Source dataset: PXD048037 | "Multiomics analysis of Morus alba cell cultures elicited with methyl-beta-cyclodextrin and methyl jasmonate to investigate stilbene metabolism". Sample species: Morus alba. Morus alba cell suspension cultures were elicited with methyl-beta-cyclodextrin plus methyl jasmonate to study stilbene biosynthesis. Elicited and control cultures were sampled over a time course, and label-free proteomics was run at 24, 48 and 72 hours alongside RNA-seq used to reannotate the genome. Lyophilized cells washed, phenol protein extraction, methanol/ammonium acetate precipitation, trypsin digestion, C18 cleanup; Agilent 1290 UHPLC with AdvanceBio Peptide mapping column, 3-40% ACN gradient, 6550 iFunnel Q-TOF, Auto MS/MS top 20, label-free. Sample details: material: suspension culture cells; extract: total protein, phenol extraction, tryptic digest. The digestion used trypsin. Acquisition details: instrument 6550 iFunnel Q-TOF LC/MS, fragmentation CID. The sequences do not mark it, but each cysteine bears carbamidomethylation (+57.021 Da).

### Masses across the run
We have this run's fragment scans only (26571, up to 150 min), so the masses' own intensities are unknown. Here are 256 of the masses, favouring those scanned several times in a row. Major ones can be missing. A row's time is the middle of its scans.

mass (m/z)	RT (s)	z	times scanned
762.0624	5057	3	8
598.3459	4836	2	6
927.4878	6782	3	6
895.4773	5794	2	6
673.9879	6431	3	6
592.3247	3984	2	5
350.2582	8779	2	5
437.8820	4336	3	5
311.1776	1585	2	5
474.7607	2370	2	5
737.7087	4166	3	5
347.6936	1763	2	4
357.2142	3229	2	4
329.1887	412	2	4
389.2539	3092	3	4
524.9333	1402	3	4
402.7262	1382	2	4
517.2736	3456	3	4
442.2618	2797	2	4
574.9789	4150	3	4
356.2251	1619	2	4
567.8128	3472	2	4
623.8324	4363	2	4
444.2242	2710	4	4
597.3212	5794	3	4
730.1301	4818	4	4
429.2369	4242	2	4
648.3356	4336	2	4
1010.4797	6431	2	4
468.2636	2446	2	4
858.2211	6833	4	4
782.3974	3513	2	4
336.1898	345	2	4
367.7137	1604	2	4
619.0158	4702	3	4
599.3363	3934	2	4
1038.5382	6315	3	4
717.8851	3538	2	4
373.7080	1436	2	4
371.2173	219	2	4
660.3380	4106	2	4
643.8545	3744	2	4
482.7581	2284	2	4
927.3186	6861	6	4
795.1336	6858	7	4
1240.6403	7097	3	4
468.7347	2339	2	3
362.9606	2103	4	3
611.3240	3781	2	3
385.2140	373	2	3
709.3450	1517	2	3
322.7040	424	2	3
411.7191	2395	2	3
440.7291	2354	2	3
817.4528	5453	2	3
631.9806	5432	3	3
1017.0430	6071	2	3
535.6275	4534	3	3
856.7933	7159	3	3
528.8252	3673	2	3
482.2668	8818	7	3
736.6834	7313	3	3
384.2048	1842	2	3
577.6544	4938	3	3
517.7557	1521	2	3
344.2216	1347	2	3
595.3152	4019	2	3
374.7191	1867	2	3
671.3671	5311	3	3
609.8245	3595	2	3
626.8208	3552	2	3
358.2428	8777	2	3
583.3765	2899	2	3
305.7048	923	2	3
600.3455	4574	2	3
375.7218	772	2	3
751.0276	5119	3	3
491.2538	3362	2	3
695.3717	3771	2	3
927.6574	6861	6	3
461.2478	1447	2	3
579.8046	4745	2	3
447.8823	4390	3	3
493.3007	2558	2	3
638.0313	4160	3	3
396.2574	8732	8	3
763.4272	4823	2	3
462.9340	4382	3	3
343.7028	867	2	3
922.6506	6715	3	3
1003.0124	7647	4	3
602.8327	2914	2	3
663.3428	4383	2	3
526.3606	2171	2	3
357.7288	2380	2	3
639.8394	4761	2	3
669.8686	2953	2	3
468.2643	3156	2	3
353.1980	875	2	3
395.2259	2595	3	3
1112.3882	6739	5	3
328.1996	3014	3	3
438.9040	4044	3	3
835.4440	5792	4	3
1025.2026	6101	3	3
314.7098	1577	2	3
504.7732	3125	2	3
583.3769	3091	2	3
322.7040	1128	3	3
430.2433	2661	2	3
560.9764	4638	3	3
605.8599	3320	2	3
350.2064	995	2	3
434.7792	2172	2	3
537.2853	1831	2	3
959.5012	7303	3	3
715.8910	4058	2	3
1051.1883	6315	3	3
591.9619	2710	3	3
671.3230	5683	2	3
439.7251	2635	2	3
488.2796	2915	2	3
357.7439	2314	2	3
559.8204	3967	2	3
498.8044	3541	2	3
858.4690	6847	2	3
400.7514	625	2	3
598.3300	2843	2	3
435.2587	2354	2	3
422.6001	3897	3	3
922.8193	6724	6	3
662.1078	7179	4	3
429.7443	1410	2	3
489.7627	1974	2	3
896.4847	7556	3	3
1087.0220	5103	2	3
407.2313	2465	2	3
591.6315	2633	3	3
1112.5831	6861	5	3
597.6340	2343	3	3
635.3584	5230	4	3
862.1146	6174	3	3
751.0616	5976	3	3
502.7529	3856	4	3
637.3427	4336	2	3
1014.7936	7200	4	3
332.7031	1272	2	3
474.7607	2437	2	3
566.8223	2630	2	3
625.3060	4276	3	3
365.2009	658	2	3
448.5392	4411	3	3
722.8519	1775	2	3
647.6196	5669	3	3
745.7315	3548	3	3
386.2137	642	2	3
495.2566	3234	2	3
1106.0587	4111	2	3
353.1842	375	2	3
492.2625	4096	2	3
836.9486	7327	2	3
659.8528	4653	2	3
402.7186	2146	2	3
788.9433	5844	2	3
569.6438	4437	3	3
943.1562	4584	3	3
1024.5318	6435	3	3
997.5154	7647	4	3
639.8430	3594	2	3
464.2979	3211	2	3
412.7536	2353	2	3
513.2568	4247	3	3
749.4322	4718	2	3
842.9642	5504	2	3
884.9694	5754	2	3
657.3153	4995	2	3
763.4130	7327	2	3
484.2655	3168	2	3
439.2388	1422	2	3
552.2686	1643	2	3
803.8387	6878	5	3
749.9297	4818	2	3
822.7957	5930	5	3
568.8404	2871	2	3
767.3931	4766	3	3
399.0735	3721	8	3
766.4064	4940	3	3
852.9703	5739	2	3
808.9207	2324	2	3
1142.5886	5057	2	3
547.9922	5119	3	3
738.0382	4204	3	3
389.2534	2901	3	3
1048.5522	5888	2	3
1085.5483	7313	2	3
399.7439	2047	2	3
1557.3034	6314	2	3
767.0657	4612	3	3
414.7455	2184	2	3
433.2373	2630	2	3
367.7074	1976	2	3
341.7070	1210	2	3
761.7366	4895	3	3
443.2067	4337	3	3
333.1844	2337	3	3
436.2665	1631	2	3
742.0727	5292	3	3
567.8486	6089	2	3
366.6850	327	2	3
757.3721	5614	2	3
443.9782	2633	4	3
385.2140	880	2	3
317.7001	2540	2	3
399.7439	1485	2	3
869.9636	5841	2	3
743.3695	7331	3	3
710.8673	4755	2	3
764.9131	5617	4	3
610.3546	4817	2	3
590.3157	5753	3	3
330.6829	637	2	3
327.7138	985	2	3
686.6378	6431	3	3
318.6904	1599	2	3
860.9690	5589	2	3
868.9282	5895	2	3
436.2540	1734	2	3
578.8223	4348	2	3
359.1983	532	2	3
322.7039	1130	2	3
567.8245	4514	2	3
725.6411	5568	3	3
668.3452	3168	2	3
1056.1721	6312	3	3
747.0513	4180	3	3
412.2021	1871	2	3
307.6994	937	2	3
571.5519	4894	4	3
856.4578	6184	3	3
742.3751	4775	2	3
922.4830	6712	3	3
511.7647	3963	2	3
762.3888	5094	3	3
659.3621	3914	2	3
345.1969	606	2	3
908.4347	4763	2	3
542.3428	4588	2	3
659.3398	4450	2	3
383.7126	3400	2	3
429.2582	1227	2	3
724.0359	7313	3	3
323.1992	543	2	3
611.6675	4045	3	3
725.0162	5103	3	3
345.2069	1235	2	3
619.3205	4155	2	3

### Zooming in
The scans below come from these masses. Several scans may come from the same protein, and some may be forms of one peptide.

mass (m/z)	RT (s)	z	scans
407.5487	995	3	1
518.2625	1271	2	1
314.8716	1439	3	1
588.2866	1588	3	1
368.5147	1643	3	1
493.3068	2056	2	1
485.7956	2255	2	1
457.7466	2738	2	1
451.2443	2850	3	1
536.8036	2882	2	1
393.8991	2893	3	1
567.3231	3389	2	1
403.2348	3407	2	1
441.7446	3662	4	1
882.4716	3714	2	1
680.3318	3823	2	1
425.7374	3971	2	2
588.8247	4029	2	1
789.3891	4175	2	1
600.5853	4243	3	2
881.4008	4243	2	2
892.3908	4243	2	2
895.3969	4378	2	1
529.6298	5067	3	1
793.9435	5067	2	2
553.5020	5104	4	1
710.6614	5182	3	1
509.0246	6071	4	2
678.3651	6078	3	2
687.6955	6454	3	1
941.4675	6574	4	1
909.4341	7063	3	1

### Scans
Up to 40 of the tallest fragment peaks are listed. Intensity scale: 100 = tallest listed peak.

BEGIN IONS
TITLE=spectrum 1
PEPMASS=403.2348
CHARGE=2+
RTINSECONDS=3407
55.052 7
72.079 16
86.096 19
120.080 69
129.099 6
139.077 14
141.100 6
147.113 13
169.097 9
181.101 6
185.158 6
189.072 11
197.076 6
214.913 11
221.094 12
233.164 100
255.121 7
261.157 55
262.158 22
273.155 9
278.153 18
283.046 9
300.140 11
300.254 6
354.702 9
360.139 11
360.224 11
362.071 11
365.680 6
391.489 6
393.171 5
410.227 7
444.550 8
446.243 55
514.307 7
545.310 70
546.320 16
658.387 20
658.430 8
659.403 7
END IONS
Rank 1: LFNAVNK
Probability correct: 65%
Annotation: imm(V) (72.08); imm(L/I) (86.10); imm(F) (120.08); y(1) (147.11); a(2) (233.16); b(2) (261.16); y(5)²⁺ (273.16); y(3) (360.22); b(4) (446.24); b(5) (545.31)

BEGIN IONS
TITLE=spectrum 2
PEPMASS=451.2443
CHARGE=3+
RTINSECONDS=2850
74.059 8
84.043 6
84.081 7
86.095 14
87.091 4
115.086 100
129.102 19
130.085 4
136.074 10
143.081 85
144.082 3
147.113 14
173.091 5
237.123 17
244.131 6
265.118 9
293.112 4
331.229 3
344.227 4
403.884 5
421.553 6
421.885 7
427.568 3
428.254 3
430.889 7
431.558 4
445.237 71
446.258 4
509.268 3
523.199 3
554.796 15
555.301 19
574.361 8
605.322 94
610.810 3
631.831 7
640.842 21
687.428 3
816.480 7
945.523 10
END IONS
Rank 1: AATYEEIKDAIK
Probability correct: 99%
Annotation: y(1)²⁺ (74.06); imm(K-NH3) (84.08); imm(L/I) (86.10); a(2) (115.09); y(1)-H2O (129.10); y(1)-NH3 (130.09); imm(Y) (136.07); b(2) (143.08); b(2)+i (144.08); y(1) (147.11); internal-AT (173.09); internal-TY-CO (237.12); b(3) (244.13); internal-TY (265.12); internal-YE (293.11); y(3) (331.23); y(6)²⁺ (344.23); y(10)³⁺ (403.88); y(4)-H2O (428.25); precursor-H2O³⁺ (445.24); y(4) (446.26); internal-TYEE (523.20); y(9)²⁺ (554.80); y(9)²⁺+i (555.30); y(5) (574.36); y(10)²⁺ (605.32); y(11)-H2O²⁺ (631.83); y(11)²⁺ (640.84); y(6) (687.43); y(7) (816.48); y(8) (945.52)

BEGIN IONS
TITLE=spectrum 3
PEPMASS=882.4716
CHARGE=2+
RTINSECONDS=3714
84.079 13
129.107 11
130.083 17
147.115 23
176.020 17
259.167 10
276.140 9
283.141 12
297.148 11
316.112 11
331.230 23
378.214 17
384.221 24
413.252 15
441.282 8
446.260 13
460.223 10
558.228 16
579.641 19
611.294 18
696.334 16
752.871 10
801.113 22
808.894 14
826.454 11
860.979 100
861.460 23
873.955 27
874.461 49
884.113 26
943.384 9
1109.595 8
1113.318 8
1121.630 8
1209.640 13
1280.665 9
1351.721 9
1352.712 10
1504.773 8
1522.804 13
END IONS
Compared with scan 2, this peptide measures about 412.22 Da heavier. The peaks in common include that scan's y(1), y(3) and y(4).
Rank 1: IQK[Carbamyl]AATYEEIKDAIK
Probability correct: 85%
Annotation: imm(K-NH3) (84.08); y(1) (147.12); y(3) (331.23); b(3) (413.25); y(4) (446.26); b(13)²⁺ (752.87); precursor-NH3²⁺ (873.96); precursor-NH3²⁺+i (874.46); y(10) (1209.64); y(11) (1280.67); y(12) (1351.72); b(13) (1504.77); y(13) (1522.80)

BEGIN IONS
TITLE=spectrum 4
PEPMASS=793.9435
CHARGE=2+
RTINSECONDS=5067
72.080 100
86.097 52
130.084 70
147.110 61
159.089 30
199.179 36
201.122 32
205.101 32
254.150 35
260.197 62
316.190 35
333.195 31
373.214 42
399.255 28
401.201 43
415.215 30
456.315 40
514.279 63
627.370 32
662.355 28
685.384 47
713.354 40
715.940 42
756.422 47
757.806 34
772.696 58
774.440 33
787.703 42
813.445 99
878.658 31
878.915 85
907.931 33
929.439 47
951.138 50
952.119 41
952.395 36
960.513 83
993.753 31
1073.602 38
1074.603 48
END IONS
Rank 1: VTAELLFGADNPVIK
Probability correct: 99%
Annotation: imm(V) (72.08); imm(L/I) (86.10); b(2) (201.12); b(3)-H2O (254.15); y(2) (260.20); b(4) (401.20); internal-TAEL (415.22); y(4) (456.32); b(5) (514.28); b(6) (627.37); y(6) (685.38); y(7) (756.42); b(7) (774.44); y(8) (813.45); y(9) (960.51); y(10) (1073.60); y(10)+i (1074.60)

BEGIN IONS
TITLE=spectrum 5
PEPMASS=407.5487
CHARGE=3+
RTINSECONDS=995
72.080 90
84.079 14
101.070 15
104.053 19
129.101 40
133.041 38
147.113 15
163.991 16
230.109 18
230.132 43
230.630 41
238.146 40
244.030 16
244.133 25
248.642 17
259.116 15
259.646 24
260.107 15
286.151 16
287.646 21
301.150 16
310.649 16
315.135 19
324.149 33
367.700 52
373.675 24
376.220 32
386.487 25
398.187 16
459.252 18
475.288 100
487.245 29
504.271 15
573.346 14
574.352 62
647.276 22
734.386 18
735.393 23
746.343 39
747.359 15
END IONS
Rank 1: GKDSVCVVTQK
Probability correct: 99%
Annotation: imm(V) (72.08); imm(Q) (101.07); y(1)-H2O (129.10); imm(C(cam)) (133.04); y(1) (147.11); y(4)²⁺ (238.15); b(5)²⁺ (244.13); internal-VC (260.11); b(3) (301.15); b(6)-H2O²⁺ (315.14); b(6)²⁺ (324.15); y(6)²⁺ (367.70); b(7)²⁺ (373.68); y(3) (376.22); a(5) (459.25); y(4) (475.29); b(5) (487.25); y(5) (574.35); b(6) (647.28); y(6) (734.39); b(7) (746.34)

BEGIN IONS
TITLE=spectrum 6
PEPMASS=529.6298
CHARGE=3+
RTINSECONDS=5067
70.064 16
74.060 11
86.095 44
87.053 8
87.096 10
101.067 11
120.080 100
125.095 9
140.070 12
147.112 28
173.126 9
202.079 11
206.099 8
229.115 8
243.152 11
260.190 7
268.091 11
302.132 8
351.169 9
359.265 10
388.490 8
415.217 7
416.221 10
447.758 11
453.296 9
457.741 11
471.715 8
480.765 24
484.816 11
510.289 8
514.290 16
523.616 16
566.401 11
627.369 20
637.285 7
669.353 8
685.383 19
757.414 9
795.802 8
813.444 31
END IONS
The same neutral mass as scan 4, at another charge and at about the same time. The peaks in common include scan 4's b(5), b(6), y(6) and y(8).
Rank 1: VTAELLFGADNPVIK
Probability correct: 90%
Annotation: imm(P) (70.06); y(1)²⁺ (74.06); imm(L/I) (86.10); imm(F) (120.08); y(1) (147.11); a(2) (173.13); internal-TAE (302.13); y(3) (359.27); internal-TAEL (415.22); y(9)²⁺ (480.77); b(5) (514.29); b(6) (627.37); y(6) (685.38); y(8) (813.44)

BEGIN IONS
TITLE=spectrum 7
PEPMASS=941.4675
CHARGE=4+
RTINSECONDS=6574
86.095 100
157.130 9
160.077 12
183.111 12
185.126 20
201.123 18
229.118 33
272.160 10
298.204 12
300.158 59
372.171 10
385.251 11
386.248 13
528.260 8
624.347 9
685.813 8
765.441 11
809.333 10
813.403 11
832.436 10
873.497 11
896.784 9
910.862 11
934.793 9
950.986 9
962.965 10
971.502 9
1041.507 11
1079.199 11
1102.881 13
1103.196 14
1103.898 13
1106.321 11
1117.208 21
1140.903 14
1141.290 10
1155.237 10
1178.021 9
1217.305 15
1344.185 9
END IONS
Rank 1: none found

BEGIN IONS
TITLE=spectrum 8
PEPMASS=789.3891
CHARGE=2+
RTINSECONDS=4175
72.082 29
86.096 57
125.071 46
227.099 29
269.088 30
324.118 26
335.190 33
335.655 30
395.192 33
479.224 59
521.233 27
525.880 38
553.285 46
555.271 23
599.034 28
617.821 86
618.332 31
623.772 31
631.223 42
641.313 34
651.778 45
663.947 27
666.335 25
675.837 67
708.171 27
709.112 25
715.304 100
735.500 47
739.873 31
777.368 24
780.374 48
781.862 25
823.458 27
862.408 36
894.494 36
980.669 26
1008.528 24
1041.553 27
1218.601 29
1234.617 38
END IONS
Rank 1: LDDPENASFLESIK
Probability correct: 90%
Annotation: imm(L/I) (86.10); y(11)²⁺ (617.82); y(12)-H2O²⁺ (666.34); precursor-H2O²⁺ (780.37); y(7) (823.46); y(8) (894.49); y(9) (1008.53); y(11) (1234.62)

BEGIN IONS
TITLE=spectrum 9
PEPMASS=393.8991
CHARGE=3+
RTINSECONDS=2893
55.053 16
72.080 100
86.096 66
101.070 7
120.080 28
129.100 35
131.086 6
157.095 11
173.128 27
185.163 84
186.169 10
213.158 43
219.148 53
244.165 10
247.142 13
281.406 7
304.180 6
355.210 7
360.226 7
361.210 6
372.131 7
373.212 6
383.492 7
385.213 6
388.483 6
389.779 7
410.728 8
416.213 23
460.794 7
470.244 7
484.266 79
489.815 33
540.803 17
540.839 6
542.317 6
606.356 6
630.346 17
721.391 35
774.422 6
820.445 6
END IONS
Rank 1: VIFVDYAKPK
Probability correct: 99%
Annotation: imm(V) (72.08); imm(L/I) (86.10); imm(F) (120.08); y(1)-H2O (129.10); a(2) (185.16); a(2)+i (186.17); b(2) (213.16); internal-FV-CO (219.15); y(2) (244.17); internal-FV (247.14); b(3) (360.23); y(7)²⁺ (410.73); y(8)²⁺ (484.27); y(9)²⁺ (540.80); y(5) (606.36); y(6) (721.39); y(7) (820.45)

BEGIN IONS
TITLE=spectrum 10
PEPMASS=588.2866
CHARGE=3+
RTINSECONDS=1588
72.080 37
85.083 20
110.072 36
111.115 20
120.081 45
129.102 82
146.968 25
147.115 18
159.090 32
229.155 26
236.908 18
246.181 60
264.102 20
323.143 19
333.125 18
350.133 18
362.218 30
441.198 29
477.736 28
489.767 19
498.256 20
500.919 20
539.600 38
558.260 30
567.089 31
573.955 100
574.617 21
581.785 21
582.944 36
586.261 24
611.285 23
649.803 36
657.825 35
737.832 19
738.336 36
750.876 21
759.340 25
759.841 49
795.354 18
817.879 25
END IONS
Rank 1: FDSVHGQWK[Carbamyl]HHDVK
Probability correct: 30%
Annotation: imm(V) (72.08); imm(H) (110.07); imm(F) (120.08); y(1)-H2O (129.10); y(1) (147.12); imm(W) (159.09); y(2)-NH3 (229.16); y(2) (246.18); b(3) (350.13); y(12)³⁺ (500.92); b(5) (586.26); y(10)²⁺ (657.83); y(12)²⁺ (750.88); b(12)²⁺ (759.34)

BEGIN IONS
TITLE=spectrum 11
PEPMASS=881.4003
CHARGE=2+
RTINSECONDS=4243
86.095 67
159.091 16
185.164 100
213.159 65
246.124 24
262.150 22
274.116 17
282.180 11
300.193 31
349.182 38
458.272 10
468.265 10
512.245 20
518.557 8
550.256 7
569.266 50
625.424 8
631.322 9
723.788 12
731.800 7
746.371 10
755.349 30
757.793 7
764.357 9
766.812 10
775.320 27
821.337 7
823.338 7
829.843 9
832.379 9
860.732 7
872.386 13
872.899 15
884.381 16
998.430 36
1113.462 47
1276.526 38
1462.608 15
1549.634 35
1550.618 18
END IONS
Rank 1: LVSWYDNEWGYSSR
Probability correct: 99%
Annotation: imm(L/I) (86.10); imm(W) (159.09); a(2) (185.16); b(2) (213.16); internal-SW-CO (246.12); y(2) (262.15); internal-SW (274.12); b(3)-H2O (282.18); b(3) (300.19); y(3) (349.18); b(4)-H2O (468.27); y(4) (512.25); y(5) (569.27); b(5)-H2O (631.32); y(11)²⁺ (731.80); y(6) (755.35); b(6) (764.36); y(12)-NH3²⁺ (766.81); y(12)²⁺ (775.32); precursor-H2O²⁺ (872.39); y(7) (884.38); y(8) (998.43); y(9) (1113.46); y(10) (1276.53); y(11) (1462.61); y(12) (1549.63)

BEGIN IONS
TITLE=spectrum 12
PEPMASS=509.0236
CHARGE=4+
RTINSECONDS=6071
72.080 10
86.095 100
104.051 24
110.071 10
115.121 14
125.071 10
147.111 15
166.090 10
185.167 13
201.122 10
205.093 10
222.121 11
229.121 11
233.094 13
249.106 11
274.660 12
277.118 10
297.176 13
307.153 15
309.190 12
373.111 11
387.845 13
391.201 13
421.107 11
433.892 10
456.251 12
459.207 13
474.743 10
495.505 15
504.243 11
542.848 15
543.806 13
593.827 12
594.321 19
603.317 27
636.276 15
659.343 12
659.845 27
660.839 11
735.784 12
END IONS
Rank 1: FGIVEGLMTTVHSITATQK
Probability correct: 90%
Annotation: imm(V) (72.08); imm(L/I) (86.10); imm(M) (104.05); imm(H) (110.07); y(1) (147.11); b(2) (205.09); y(5)²⁺ (274.66); y(11)²⁺ (593.83); b(6) (603.32); y(12)²⁺ (659.34)

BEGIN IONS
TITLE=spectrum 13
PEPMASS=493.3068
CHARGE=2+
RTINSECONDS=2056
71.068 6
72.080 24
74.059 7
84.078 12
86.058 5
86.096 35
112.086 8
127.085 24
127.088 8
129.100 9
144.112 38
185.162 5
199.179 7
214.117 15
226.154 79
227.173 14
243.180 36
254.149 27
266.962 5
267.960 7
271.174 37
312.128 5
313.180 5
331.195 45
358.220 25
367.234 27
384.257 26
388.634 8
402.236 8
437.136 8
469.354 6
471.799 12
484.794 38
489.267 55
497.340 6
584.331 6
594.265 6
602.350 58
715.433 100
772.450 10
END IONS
Rank 1: K[Carbamyl]VIISAPSK
Probability correct: 90%
Annotation: imm(V) (72.08); imm(L/I) (86.10); a(1) (144.11); internal-II-CO (199.18); internal-II (227.17); a(2) (243.18); b(2)-NH3 (254.15); b(2) (271.17); y(3) (331.20); y(7)²⁺ (358.22); b(3)-NH3 (367.23); b(3) (384.26); y(4) (402.24); precursor-NH3²⁺ (484.79); y(5) (489.27); b(4) (497.34); y(6)-H2O (584.33); y(6) (602.35); y(7) (715.43)

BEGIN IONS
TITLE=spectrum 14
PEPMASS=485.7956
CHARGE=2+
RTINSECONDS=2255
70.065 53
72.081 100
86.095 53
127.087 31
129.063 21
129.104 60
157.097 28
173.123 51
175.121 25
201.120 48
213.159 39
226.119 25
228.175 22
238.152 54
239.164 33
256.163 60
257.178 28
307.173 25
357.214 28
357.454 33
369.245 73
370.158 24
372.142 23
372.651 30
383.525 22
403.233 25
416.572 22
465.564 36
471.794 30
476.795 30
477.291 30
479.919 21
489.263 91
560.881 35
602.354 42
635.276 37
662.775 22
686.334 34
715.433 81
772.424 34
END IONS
Compared with scan 13, the neutral mass is about 15.02 Da lighter. Recurring here: scan 13's y(5), y(6) and y(7). Shifted by that mass: that scan's b(3) to 369.25.
Rank 1: K[Formyl]VIISAPSK
Probability correct: 50%
Close rivals: [Formyl]-KVIISAPSK - 30%
Annotation for the leading candidate: imm(P) (70.07); imm(V) (72.08); imm(L/I) (86.10); a(1) (129.10); internal-IS (201.12); internal-VI (213.16); a(2) (228.18); b(2)-H2O (238.15); b(2) (256.16); b(3) (369.25); precursor-H2O²⁺ (476.80); precursor-NH3²⁺ (477.29); y(5) (489.26); y(6) (602.35); y(7) (715.43)

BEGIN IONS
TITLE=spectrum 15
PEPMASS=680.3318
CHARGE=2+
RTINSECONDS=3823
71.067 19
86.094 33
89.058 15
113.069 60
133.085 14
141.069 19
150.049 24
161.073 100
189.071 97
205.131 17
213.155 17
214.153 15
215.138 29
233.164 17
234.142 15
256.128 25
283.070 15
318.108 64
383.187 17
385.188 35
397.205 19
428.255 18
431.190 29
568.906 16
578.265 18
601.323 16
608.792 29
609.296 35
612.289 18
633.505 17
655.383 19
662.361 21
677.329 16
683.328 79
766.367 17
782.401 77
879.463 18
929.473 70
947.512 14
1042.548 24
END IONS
Rank 1: GMELFVAQSYSK
Probability correct: 99%
Annotation: imm(L/I) (86.09); a(2) (161.07); b(2) (189.07); y(2) (234.14); b(3) (318.11); y(7)-NH3²⁺ (383.19); y(3) (397.21); b(4) (431.19); b(5) (578.27); y(5) (612.29); b(6) (677.33); y(6) (683.33); y(7) (782.40); y(8) (929.47); y(9) (1042.55)

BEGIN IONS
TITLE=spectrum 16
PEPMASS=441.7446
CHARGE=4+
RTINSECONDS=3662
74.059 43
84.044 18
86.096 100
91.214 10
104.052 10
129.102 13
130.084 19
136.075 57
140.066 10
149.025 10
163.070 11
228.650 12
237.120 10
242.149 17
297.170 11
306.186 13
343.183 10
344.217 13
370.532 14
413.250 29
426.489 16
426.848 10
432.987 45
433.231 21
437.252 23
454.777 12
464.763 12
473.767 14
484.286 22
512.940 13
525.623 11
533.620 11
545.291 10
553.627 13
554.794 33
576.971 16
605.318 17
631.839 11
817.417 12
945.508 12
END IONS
Relative to scan 2, this peptide measures about 412.24 Da heavier. Recurring here: that scan's y(1)²⁺, y(6)²⁺, y(8), y(9)²⁺ and y(10)²⁺.
Rank 1: IQK[Carbamyl]AATYEEIKDAIK
Probability correct: 85%
Annotation: y(1)²⁺ (74.06); imm(E-H2O) (84.04); imm(L/I) (86.10); y(1)-H2O (129.10); y(1)-NH3 (130.08); imm(Y) (136.08); b(2) (242.15); y(6)²⁺ (344.22); b(3) (413.25); b(4) (484.29); y(9)²⁺ (554.79); y(10)²⁺ (605.32); y(11)-H2O²⁺ (631.84); y(14)-NH3²⁺ (817.42); y(8) (945.51)

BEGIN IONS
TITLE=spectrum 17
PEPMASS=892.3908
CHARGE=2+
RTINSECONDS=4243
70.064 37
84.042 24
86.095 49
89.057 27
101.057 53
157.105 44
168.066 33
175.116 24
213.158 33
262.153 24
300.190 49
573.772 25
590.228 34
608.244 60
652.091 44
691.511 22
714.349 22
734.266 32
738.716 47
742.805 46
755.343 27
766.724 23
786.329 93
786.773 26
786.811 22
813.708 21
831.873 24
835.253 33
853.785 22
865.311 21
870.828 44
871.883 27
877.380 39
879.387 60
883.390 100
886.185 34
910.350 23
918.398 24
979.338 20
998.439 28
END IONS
Rank 1: LVSWYDNEWGYSSR + a sodium ion in place of a proton (+21.982 Da) (site open)
Probability correct: 30%
Annotation: imm(L/I) (86.10); y(1) (175.12); b(2) (213.16); y(2) (262.15); b(3) (300.19); y(11)-NH3²⁺ (734.27); y(11)²⁺ (742.81); y(6) (755.34); b(6) (786.33); precursor-H2O²⁺ (883.39); y(8) (998.44)

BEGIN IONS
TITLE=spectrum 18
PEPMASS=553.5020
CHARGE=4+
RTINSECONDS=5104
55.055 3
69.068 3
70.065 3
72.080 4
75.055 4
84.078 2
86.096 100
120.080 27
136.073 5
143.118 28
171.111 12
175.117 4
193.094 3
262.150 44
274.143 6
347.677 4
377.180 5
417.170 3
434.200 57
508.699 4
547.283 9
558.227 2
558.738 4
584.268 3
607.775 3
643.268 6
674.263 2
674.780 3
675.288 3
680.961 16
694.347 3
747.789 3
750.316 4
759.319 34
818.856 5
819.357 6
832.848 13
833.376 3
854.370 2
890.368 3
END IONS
Rank 1: GILGYTEEDVVSTDFIGDSR plus a calcium ion in place of two protons (+37.947 Da), site not determined
Probability correct: 40%
Annotation: imm(V) (72.08); imm(L/I) (86.10); imm(F) (120.08); imm(Y) (136.07); a(2) (143.12); b(2) (171.11); y(1) (175.12); y(2) (262.15); y(5)²⁺ (274.14); y(6)²⁺ (347.68); y(3) (377.18); y(4)-NH3 (417.17); y(4) (434.20); y(5) (547.28); y(12)²⁺ (674.78); y(6) (694.35); y(15)²⁺ (854.37)

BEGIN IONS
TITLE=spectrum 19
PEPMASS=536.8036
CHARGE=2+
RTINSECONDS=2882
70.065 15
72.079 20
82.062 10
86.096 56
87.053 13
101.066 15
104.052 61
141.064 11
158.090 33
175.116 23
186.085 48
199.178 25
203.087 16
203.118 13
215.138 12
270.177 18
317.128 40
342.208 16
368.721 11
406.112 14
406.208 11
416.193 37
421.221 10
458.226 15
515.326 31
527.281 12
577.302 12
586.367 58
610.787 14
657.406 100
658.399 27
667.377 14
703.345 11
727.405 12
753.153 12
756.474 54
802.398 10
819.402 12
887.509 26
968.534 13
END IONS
Rank 1: NAMVAAGALVR
Probability correct: 99%
Annotation: imm(V) (72.08); imm(L/I) (86.10); imm(M) (104.05); a(2) (158.09); y(1) (175.12); b(2) (186.09); b(3) (317.13); b(4) (416.19); y(5) (515.33); y(6) (586.37); y(7) (657.41); y(8) (756.47); y(9) (887.51)

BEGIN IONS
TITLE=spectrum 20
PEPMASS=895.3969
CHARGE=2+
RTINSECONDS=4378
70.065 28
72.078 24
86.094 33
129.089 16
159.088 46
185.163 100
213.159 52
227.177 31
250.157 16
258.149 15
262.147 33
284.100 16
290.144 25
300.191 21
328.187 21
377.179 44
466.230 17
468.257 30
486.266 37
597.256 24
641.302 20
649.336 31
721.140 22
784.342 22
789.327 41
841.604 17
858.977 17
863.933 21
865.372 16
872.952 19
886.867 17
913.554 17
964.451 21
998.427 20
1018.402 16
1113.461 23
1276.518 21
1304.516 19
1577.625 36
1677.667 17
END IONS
Rank 1: LVSWYDNEWGYSS[Formyl]R
Probability correct: 25%
Close rivals: LVSWYDNEWGYS[Formyl]SR - 10%
Annotation for the leading candidate: imm(V) (72.08); imm(L/I) (86.09); a(2) (185.16); b(2) (213.16); y(2) (290.14); b(3) (300.19); y(3) (377.18); b(4)-H2O (468.26); b(4) (486.27); y(5) (597.26); b(5) (649.34); y(12)²⁺ (789.33); precursor-NH3²⁺ (886.87); y(10) (1304.52); y(12) (1577.63)

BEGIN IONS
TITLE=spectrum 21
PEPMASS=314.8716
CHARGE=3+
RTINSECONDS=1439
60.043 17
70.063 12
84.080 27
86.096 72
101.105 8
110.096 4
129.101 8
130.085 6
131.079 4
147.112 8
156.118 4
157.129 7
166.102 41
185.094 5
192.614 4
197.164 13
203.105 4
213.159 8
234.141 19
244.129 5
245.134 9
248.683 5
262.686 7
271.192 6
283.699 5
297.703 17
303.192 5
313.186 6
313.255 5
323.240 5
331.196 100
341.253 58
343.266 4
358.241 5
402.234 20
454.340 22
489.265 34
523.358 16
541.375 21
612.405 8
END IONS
Against scan 13, the neutral mass is about 43.01 Da lighter. Recurring here: scan 13's y(3), y(4) and y(5). Moved by the same mass: scan 13's b(3) to 341.25, b(4) to 454.34.
Rank 1: KVIISAPSK
Probability correct: 99%
Annotation: imm(S) (60.04); imm(P) (70.06); imm(K-NH3) (84.08); imm(L/I) (86.10); y(1)-H2O (129.10); y(1)-NH3 (130.09); y(1) (147.11); y(3)²⁺ (166.10); y(4)-H2O²⁺ (192.61); internal-VI (213.16); y(2) (234.14); y(5)²⁺ (245.13); b(5)²⁺ (271.19); b(6)-H2O²⁺ (297.70); y(3)-H2O (313.19); a(3) (313.26); b(3)-H2O (323.24); y(3) (331.20); b(3) (341.25); y(4) (402.23); b(4) (454.34); y(5) (489.27); b(5)-H2O (523.36); b(5) (541.38); b(6) (612.41)

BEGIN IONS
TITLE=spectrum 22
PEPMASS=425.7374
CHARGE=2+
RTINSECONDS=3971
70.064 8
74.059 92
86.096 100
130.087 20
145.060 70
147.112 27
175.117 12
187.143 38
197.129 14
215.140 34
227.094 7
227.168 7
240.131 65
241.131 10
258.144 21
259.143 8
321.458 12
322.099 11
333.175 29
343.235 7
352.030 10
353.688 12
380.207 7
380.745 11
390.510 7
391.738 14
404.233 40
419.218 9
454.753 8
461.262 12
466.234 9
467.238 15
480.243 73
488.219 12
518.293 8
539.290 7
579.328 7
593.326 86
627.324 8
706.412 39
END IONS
Rank 1: [Carbamyl]-TLLFGEK
Probability correct: 90%
Annotation: imm(T) (74.06); imm(L/I) (86.10); y(1)-NH3 (130.09); b(1) (145.06); y(1) (147.11); b(2)-H2O (240.13); b(2) (258.14); y(3) (333.18); a(3) (343.24); y(4) (480.24); b(4) (518.29); y(5) (593.33); y(6) (706.41)

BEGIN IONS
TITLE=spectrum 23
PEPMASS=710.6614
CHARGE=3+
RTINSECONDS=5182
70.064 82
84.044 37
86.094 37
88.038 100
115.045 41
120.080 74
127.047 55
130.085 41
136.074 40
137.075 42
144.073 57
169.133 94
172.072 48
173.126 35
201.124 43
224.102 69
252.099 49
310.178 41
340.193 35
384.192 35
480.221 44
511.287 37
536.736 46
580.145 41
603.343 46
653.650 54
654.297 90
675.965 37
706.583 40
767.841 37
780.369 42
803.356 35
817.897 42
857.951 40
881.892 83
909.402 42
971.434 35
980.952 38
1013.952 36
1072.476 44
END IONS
Rank 1: NGPVEVDFTVYEDFAHYK
Probability correct: 90%
Annotation: imm(P) (70.06); imm(E-H2O) (84.04); imm(D) (88.04); imm(F) (120.08); y(1)-NH3 (130.09); imm(Y) (136.07); b(2) (172.07); b(3)-NH3 (252.10); y(2) (310.18); y(8)²⁺ (536.74); y(12)²⁺ (767.84); y(6) (780.37); y(14)²⁺ (881.89); y(7) (909.40); y(16)-NH3²⁺ (971.43); y(8) (1072.48)

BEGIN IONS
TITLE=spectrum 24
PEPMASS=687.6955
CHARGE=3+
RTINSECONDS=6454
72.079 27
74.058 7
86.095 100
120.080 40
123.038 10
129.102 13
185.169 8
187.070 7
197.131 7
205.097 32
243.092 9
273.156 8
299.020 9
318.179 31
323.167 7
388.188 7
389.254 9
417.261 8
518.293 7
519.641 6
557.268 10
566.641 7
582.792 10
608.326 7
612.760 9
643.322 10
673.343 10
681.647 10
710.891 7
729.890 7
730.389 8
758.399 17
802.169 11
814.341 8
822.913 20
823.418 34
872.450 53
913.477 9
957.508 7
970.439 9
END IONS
Rank 1: FGIVEGLMTTVHS[Formyl]ITATQK
Probability correct: 40%
Close rivals: FGIVEGLMTTVHSITAT[Formyl]QK - 20%; FGIVEGLMTTVHSIT[Formyl]ATQK - 20%
Annotation for the leading candidate: imm(V) (72.08); imm(L/I) (86.10); imm(F) (120.08); y(1)-H2O (129.10); internal-EG (187.07); b(2) (205.10); b(3) (318.18); b(12)²⁺ (643.32); y(12)²⁺ (673.34); y(13)²⁺ (729.89); y(13)²⁺+i (730.39); y(14)²⁺ (758.40); y(15)²⁺ (822.91); y(15)²⁺+i (823.42); y(16)²⁺ (872.45); y(8) (913.48); y(18)²⁺ (957.51)

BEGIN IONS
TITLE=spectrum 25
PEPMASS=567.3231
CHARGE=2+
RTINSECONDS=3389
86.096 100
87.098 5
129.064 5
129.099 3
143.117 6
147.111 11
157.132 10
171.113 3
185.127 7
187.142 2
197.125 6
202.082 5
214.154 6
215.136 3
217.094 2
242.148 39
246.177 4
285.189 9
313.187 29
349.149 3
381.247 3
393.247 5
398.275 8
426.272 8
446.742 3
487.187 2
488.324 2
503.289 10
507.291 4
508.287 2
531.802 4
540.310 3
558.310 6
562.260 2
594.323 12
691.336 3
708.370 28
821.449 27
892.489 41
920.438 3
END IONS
Rank 1: AGIALNSNFVK
Probability correct: 99%
Annotation: imm(L/I) (86.10); imm(L/I)+i (87.10); b(2) (129.06); internal-GI-CO (143.12); y(1) (147.11); internal-IA-CO (157.13); internal-GI (171.11); internal-IA (185.13); internal-NS (202.08); a(3) (214.15); b(3) (242.15); y(2) (246.18); a(4) (285.19); b(4) (313.19); internal-SNF (349.15); y(3) (393.25); a(5) (398.28); b(5) (426.27); y(8)²⁺ (446.74); y(9)²⁺ (503.29); y(4) (507.29); y(10)²⁺ (531.80); b(6) (540.31); precursor-H2O²⁺ (558.31); y(5) (594.32); y(6)-NH3 (691.34); y(6) (708.37); y(7) (821.45); y(8) (892.49)

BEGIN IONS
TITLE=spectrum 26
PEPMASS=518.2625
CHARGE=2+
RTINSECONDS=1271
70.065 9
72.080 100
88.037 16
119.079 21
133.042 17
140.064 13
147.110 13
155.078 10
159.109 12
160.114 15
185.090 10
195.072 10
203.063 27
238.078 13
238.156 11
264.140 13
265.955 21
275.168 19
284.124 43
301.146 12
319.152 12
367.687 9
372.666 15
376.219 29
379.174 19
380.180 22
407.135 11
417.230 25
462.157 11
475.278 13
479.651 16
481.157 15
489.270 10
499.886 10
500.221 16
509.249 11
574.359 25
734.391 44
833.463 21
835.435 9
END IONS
Against scan 5, the neutral mass is about 185.11 Da lighter. Recurring here: scan 5's y(1), y(3), y(5) and y(6). Shifted by that mass: that scan's b(6) to 462.16 (b(4) here).
Rank 1: DSVCVVTQK
Probability correct: 99%
Annotation: imm(V) (72.08); imm(C(cam)) (133.04); y(1) (147.11); b(2) (203.06); y(2) (275.17); b(3)-H2O (284.12); y(3) (376.22); y(7)²⁺ (417.23); b(4) (462.16); precursor-H2O²⁺ (509.25); y(5) (574.36); y(6) (734.39); y(7) (833.46)

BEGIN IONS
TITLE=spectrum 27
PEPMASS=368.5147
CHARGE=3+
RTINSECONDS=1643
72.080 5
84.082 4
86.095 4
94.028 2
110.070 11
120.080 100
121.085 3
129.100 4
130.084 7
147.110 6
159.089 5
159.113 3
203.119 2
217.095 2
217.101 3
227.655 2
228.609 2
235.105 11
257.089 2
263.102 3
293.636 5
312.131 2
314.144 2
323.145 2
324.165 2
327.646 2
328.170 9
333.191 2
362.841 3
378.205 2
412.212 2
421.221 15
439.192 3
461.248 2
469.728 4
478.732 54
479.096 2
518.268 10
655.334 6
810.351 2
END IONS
Rank 1: FDSVHGQWK
Probability correct: 99%
Annotation: imm(V) (72.08); imm(K-NH3) (84.08); imm(H) (110.07); imm(F) (120.08); y(1)-NH3 (130.08); y(1) (147.11); imm(W) (159.09); a(2) (235.11); b(2) (263.10); b(5)²⁺ (293.64); internal-HGQ (323.15); internal-SVH (324.17); y(5)²⁺ (328.17); y(2) (333.19); precursor-NH3³⁺ (362.84); y(7)-H2O²⁺ (412.21); y(7)²⁺ (421.22); internal-DSVH (439.19); y(3) (461.25); y(8)-H2O²⁺ (469.73); y(8)²⁺ (478.73); y(4) (518.27); y(5) (655.33)

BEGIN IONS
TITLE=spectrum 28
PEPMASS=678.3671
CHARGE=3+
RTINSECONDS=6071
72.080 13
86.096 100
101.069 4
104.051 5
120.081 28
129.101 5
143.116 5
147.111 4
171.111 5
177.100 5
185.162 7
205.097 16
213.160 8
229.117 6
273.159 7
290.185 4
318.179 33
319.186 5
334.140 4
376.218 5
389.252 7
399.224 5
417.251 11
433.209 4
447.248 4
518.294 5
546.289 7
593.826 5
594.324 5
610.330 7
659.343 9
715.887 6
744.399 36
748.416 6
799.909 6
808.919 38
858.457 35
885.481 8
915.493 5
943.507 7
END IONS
The same neutral mass as scan 12, in a different charge state and at about the same time. Recurring here: scan 12's b(2), y(1), y(11)²⁺ and y(12)²⁺.
Rank 1: FGIVEGLMTTVHSITATQK
Probability correct: 99%
Annotation: imm(V) (72.08); imm(L/I) (86.10); imm(M) (104.05); imm(F) (120.08); y(1)-H2O (129.10); internal-GI-CO (143.12); y(1) (147.11); internal-GI (171.11); a(2) (177.10); b(2) (205.10); internal-IV (213.16); internal-VE (229.12); a(3) (290.19); b(3) (318.18); internal-MTT (334.14); y(3) (376.22); a(4) (389.25); internal-GIVE (399.22); b(4) (417.25); internal-MTTV (433.21); y(4) (447.25); a(5) (518.29); b(5) (546.29); y(11)²⁺ (593.83); y(11)²⁺+i (594.32); y(17)³⁺ (610.33); y(12)²⁺ (659.34); y(13)²⁺ (715.89); y(14)²⁺ (744.40); y(7) (748.42); y(15)-H2O²⁺ (799.91); y(15)²⁺ (808.92); y(16)²⁺ (858.46); y(8) (885.48); y(18)²⁺ (943.51)

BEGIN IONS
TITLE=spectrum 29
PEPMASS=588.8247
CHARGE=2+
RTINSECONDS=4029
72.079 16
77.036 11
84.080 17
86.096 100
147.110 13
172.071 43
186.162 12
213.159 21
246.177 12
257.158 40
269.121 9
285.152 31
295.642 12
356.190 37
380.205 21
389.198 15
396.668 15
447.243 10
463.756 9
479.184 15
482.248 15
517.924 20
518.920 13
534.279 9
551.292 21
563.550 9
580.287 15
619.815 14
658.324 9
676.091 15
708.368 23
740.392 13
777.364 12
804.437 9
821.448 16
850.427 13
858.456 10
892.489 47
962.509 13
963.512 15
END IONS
Relative to scan 25, the neutral mass is about 43.00 Da heavier. Recurring here: scan 25's y(1), y(2), y(6), y(7) and y(8). Moved by the same mass: scan 25's b(2) to 172.07, b(3) to 285.15, b(4) to 356.19.
Rank 1: [Carbamyl]-AGIALNSNFVK
Probability correct: 90%
Annotation: imm(V) (72.08); imm(K-NH3) (84.08); imm(L/I) (86.10); y(1) (147.11); b(2) (172.07); y(2) (246.18); a(3) (257.16); b(3) (285.15); b(4) (356.19); y(6) (708.37); y(7)-NH3 (804.44); y(7) (821.45); y(8) (892.49)

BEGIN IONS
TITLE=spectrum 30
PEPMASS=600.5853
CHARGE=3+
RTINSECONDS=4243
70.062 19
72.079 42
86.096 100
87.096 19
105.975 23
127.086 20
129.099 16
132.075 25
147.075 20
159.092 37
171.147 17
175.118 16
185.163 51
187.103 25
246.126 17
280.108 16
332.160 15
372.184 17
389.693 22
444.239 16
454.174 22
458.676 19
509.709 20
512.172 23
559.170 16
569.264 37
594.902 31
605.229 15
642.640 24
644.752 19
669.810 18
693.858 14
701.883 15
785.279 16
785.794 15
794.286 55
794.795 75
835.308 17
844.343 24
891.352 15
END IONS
Rank 1: no peptide assigned

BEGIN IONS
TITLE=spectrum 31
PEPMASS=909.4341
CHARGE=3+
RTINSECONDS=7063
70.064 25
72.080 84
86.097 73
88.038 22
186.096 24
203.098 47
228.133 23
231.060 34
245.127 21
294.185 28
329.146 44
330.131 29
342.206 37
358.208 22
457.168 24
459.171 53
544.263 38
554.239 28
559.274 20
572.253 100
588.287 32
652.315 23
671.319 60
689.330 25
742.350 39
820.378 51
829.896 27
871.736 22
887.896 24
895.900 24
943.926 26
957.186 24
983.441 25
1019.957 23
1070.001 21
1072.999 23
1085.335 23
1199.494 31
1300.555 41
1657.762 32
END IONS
Rank 1: NDVELVAVNDPFITTDYMTYMFK
Probability correct: 90%
Annotation: imm(P) (70.06); imm(V) (72.08); imm(L/I) (86.10); internal-PF (245.13); y(2) (294.19); b(3) (329.15); internal-VEL (342.21); b(5)-NH3 (554.24); y(4) (588.29); y(5)-H2O (671.32); y(5) (689.33); y(6) (820.38); y(15)²⁺ (943.93); y(7) (983.44); y(17)-H2O²⁺ (1019.96); y(18)-NH3²⁺ (1070.00); y(9) (1199.49); y(10) (1300.56); y(13) (1657.76)

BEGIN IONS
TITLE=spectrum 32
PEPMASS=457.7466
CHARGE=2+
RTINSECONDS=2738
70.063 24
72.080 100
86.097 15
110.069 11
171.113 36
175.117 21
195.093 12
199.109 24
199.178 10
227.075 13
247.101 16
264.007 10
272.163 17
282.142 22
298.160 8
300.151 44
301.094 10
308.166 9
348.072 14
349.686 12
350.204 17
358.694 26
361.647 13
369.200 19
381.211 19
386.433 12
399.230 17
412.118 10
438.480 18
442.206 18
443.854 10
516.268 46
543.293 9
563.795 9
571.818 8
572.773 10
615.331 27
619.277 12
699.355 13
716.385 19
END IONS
Rank 1: [Formyl]-AVTVFGHR
Probability correct: 85%
Annotation: imm(V) (72.08); imm(H) (110.07); a(2) (171.11); y(1) (175.12); b(2) (199.11); a(3) (272.16); b(3)-H2O (282.14); b(3) (300.15); y(5)²⁺ (308.17); y(6)-H2O²⁺ (349.69); y(6)²⁺ (358.69); y(3) (369.20); b(4)-H2O (381.21); b(4) (399.23); y(4) (516.27); y(5) (615.33); y(6)-NH3 (699.36); y(6) (716.39)

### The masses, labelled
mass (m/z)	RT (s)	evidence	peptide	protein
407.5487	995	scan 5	GKDSVCVVTQK	Proteasome subunit alpha type-6 (W9SHH6)
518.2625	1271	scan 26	DSVCVVTQK	Proteasome subunit alpha type-6 (W9SHH6)
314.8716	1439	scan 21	KVIISAPSK	Glyceraldehyde-3-phosphate dehydrogenase (W9RTC6)
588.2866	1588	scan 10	FDSVHGQWK[Carbamyl]HHDVK (only a guess)	Glyceraldehyde-3-phosphate dehydrogenase (W9RTC6), if the peptide is right
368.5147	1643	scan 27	FDSVHGQWK	Glyceraldehyde-3-phosphate dehydrogenase (W9RTC6)
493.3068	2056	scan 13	K[Carbamyl]VIISAPSK	Glyceraldehyde-3-phosphate dehydrogenase (W9RTC6)
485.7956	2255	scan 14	K[Formyl]VIISAPSK (uncertain)	Glyceraldehyde-3-phosphate dehydrogenase (W9RTC6), if the peptide is right
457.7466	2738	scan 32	[Formyl]-AVTVFGHR	Glyceraldehyde-3-phosphate dehydrogenase (W9RTC6)
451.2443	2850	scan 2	AATYEEIKDAIK	Glyceraldehyde-3-phosphate dehydrogenase (W9RTC6)
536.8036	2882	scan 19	NAMVAAGALVR	Gamma carbonic anhydrase 1 (W9RQB8)
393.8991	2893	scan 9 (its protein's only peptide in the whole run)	VIFVDYAKPK	Cold-inducible RNA-binding protein (W9RGT6) (rests on one peptide)
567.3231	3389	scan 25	AGIALNSNFVK	Glyceraldehyde-3-phosphate dehydrogenase (W9RTC6)
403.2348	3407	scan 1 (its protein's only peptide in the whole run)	LFNAVNK (uncertain)	RRP15-like protein (W9S4P7), if the peptide is right (rests on one peptide)
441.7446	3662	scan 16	IQK[Carbamyl]AATYEEIKDAIK	Glyceraldehyde-3-phosphate dehydrogenase (W9RTC6)
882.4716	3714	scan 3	IQK[Carbamyl]AATYEEIKDAIK	Glyceraldehyde-3-phosphate dehydrogenase (W9RTC6)
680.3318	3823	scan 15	GMELFVAQSYSK	Aspartate aminotransferase (W9QJN2)
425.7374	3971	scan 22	[Carbamyl]-TLLFGEK	Glyceraldehyde-3-phosphate dehydrogenase (W9RTC6)
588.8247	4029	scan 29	[Carbamyl]-AGIALNSNFVK	Glyceraldehyde-3-phosphate dehydrogenase (W9RTC6)
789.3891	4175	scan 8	LDDPENASFLESIK	UBA and UBX domain-containing protein (W9RY20)
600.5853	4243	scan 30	unknown	-
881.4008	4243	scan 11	LVSWYDNEWGYSSR	Glyceraldehyde-3-phosphate dehydrogenase (W9RTC6)
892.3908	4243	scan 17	LVSWYDNEWGYSSR plus a sodium ion in place of a proton (+21.982 Da), site not determined (only a guess)	Glyceraldehyde-3-phosphate dehydrogenase (W9RTC6), if the peptide is right
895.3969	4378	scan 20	LVSWYDNEWGYSS[Formyl]R (only a guess)	Glyceraldehyde-3-phosphate dehydrogenase (W9RTC6), if the peptide is right
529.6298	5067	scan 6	VTAELLFGADNPVIK	Aspartate aminotransferase (W9QJN2)
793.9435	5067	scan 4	VTAELLFGADNPVIK	Aspartate aminotransferase (W9QJN2)
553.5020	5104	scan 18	GILGYTEEDVVSTDFIGDSR + a calcium ion in place of two protons (+37.947 Da) (site open) (only a guess)	a variant or close relative of Glyceraldehyde-3-phosphate dehydrogenase (W9RTC6), if the peptide is right
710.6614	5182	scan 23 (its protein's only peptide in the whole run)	NGPVEVDFTVYEDFAHYK	Cathepsin B (W9RK15) (rests on one peptide)
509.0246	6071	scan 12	FGIVEGLMTTVHSITATQK	Glyceraldehyde-3-phosphate dehydrogenase (W9RTC6)
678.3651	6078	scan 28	FGIVEGLMTTVHSITATQK	Glyceraldehyde-3-phosphate dehydrogenase (W9RTC6)
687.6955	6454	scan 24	FGIVEGLMTTVHS[Formyl]ITATQK (site uncertain)	Glyceraldehyde-3-phosphate dehydrogenase (W9RTC6)
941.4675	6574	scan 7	unknown	-
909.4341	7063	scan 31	NDVELVAVNDPFITTDYMTYMFK	Glyceraldehyde-3-phosphate dehydrogenase (W9RTC6)

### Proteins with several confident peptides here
- Scans 2, 3, 11, 12, 13, 16, 21, 22, 24, 25, 27, 28, 29, 31 and 32: 10 peptides of Glyceraldehyde-3-phosphate dehydrogenase (L484_006727, W9RTC6, Morus notabilis). These scans cover residues 29-60, 71-85, 123-131, 173-191, 254-268 and 304-328 of its 341 residues. Scans 10, 14, 17, 18 and 20 may belong here too.
- Scans 4, 6 and 15: 2 peptides of Aspartate aminotransferase (L484_014455, W9QJN2, Morus notabilis). These scans cover residues 157-171 and 316-327 of its 482 residues.
- Scans 5 and 26: 2 peptides of Proteasome subunit alpha type-6 (L484_008166, W9SHH6, Morus notabilis). These scans cover residues 97-107 of its 299 residues.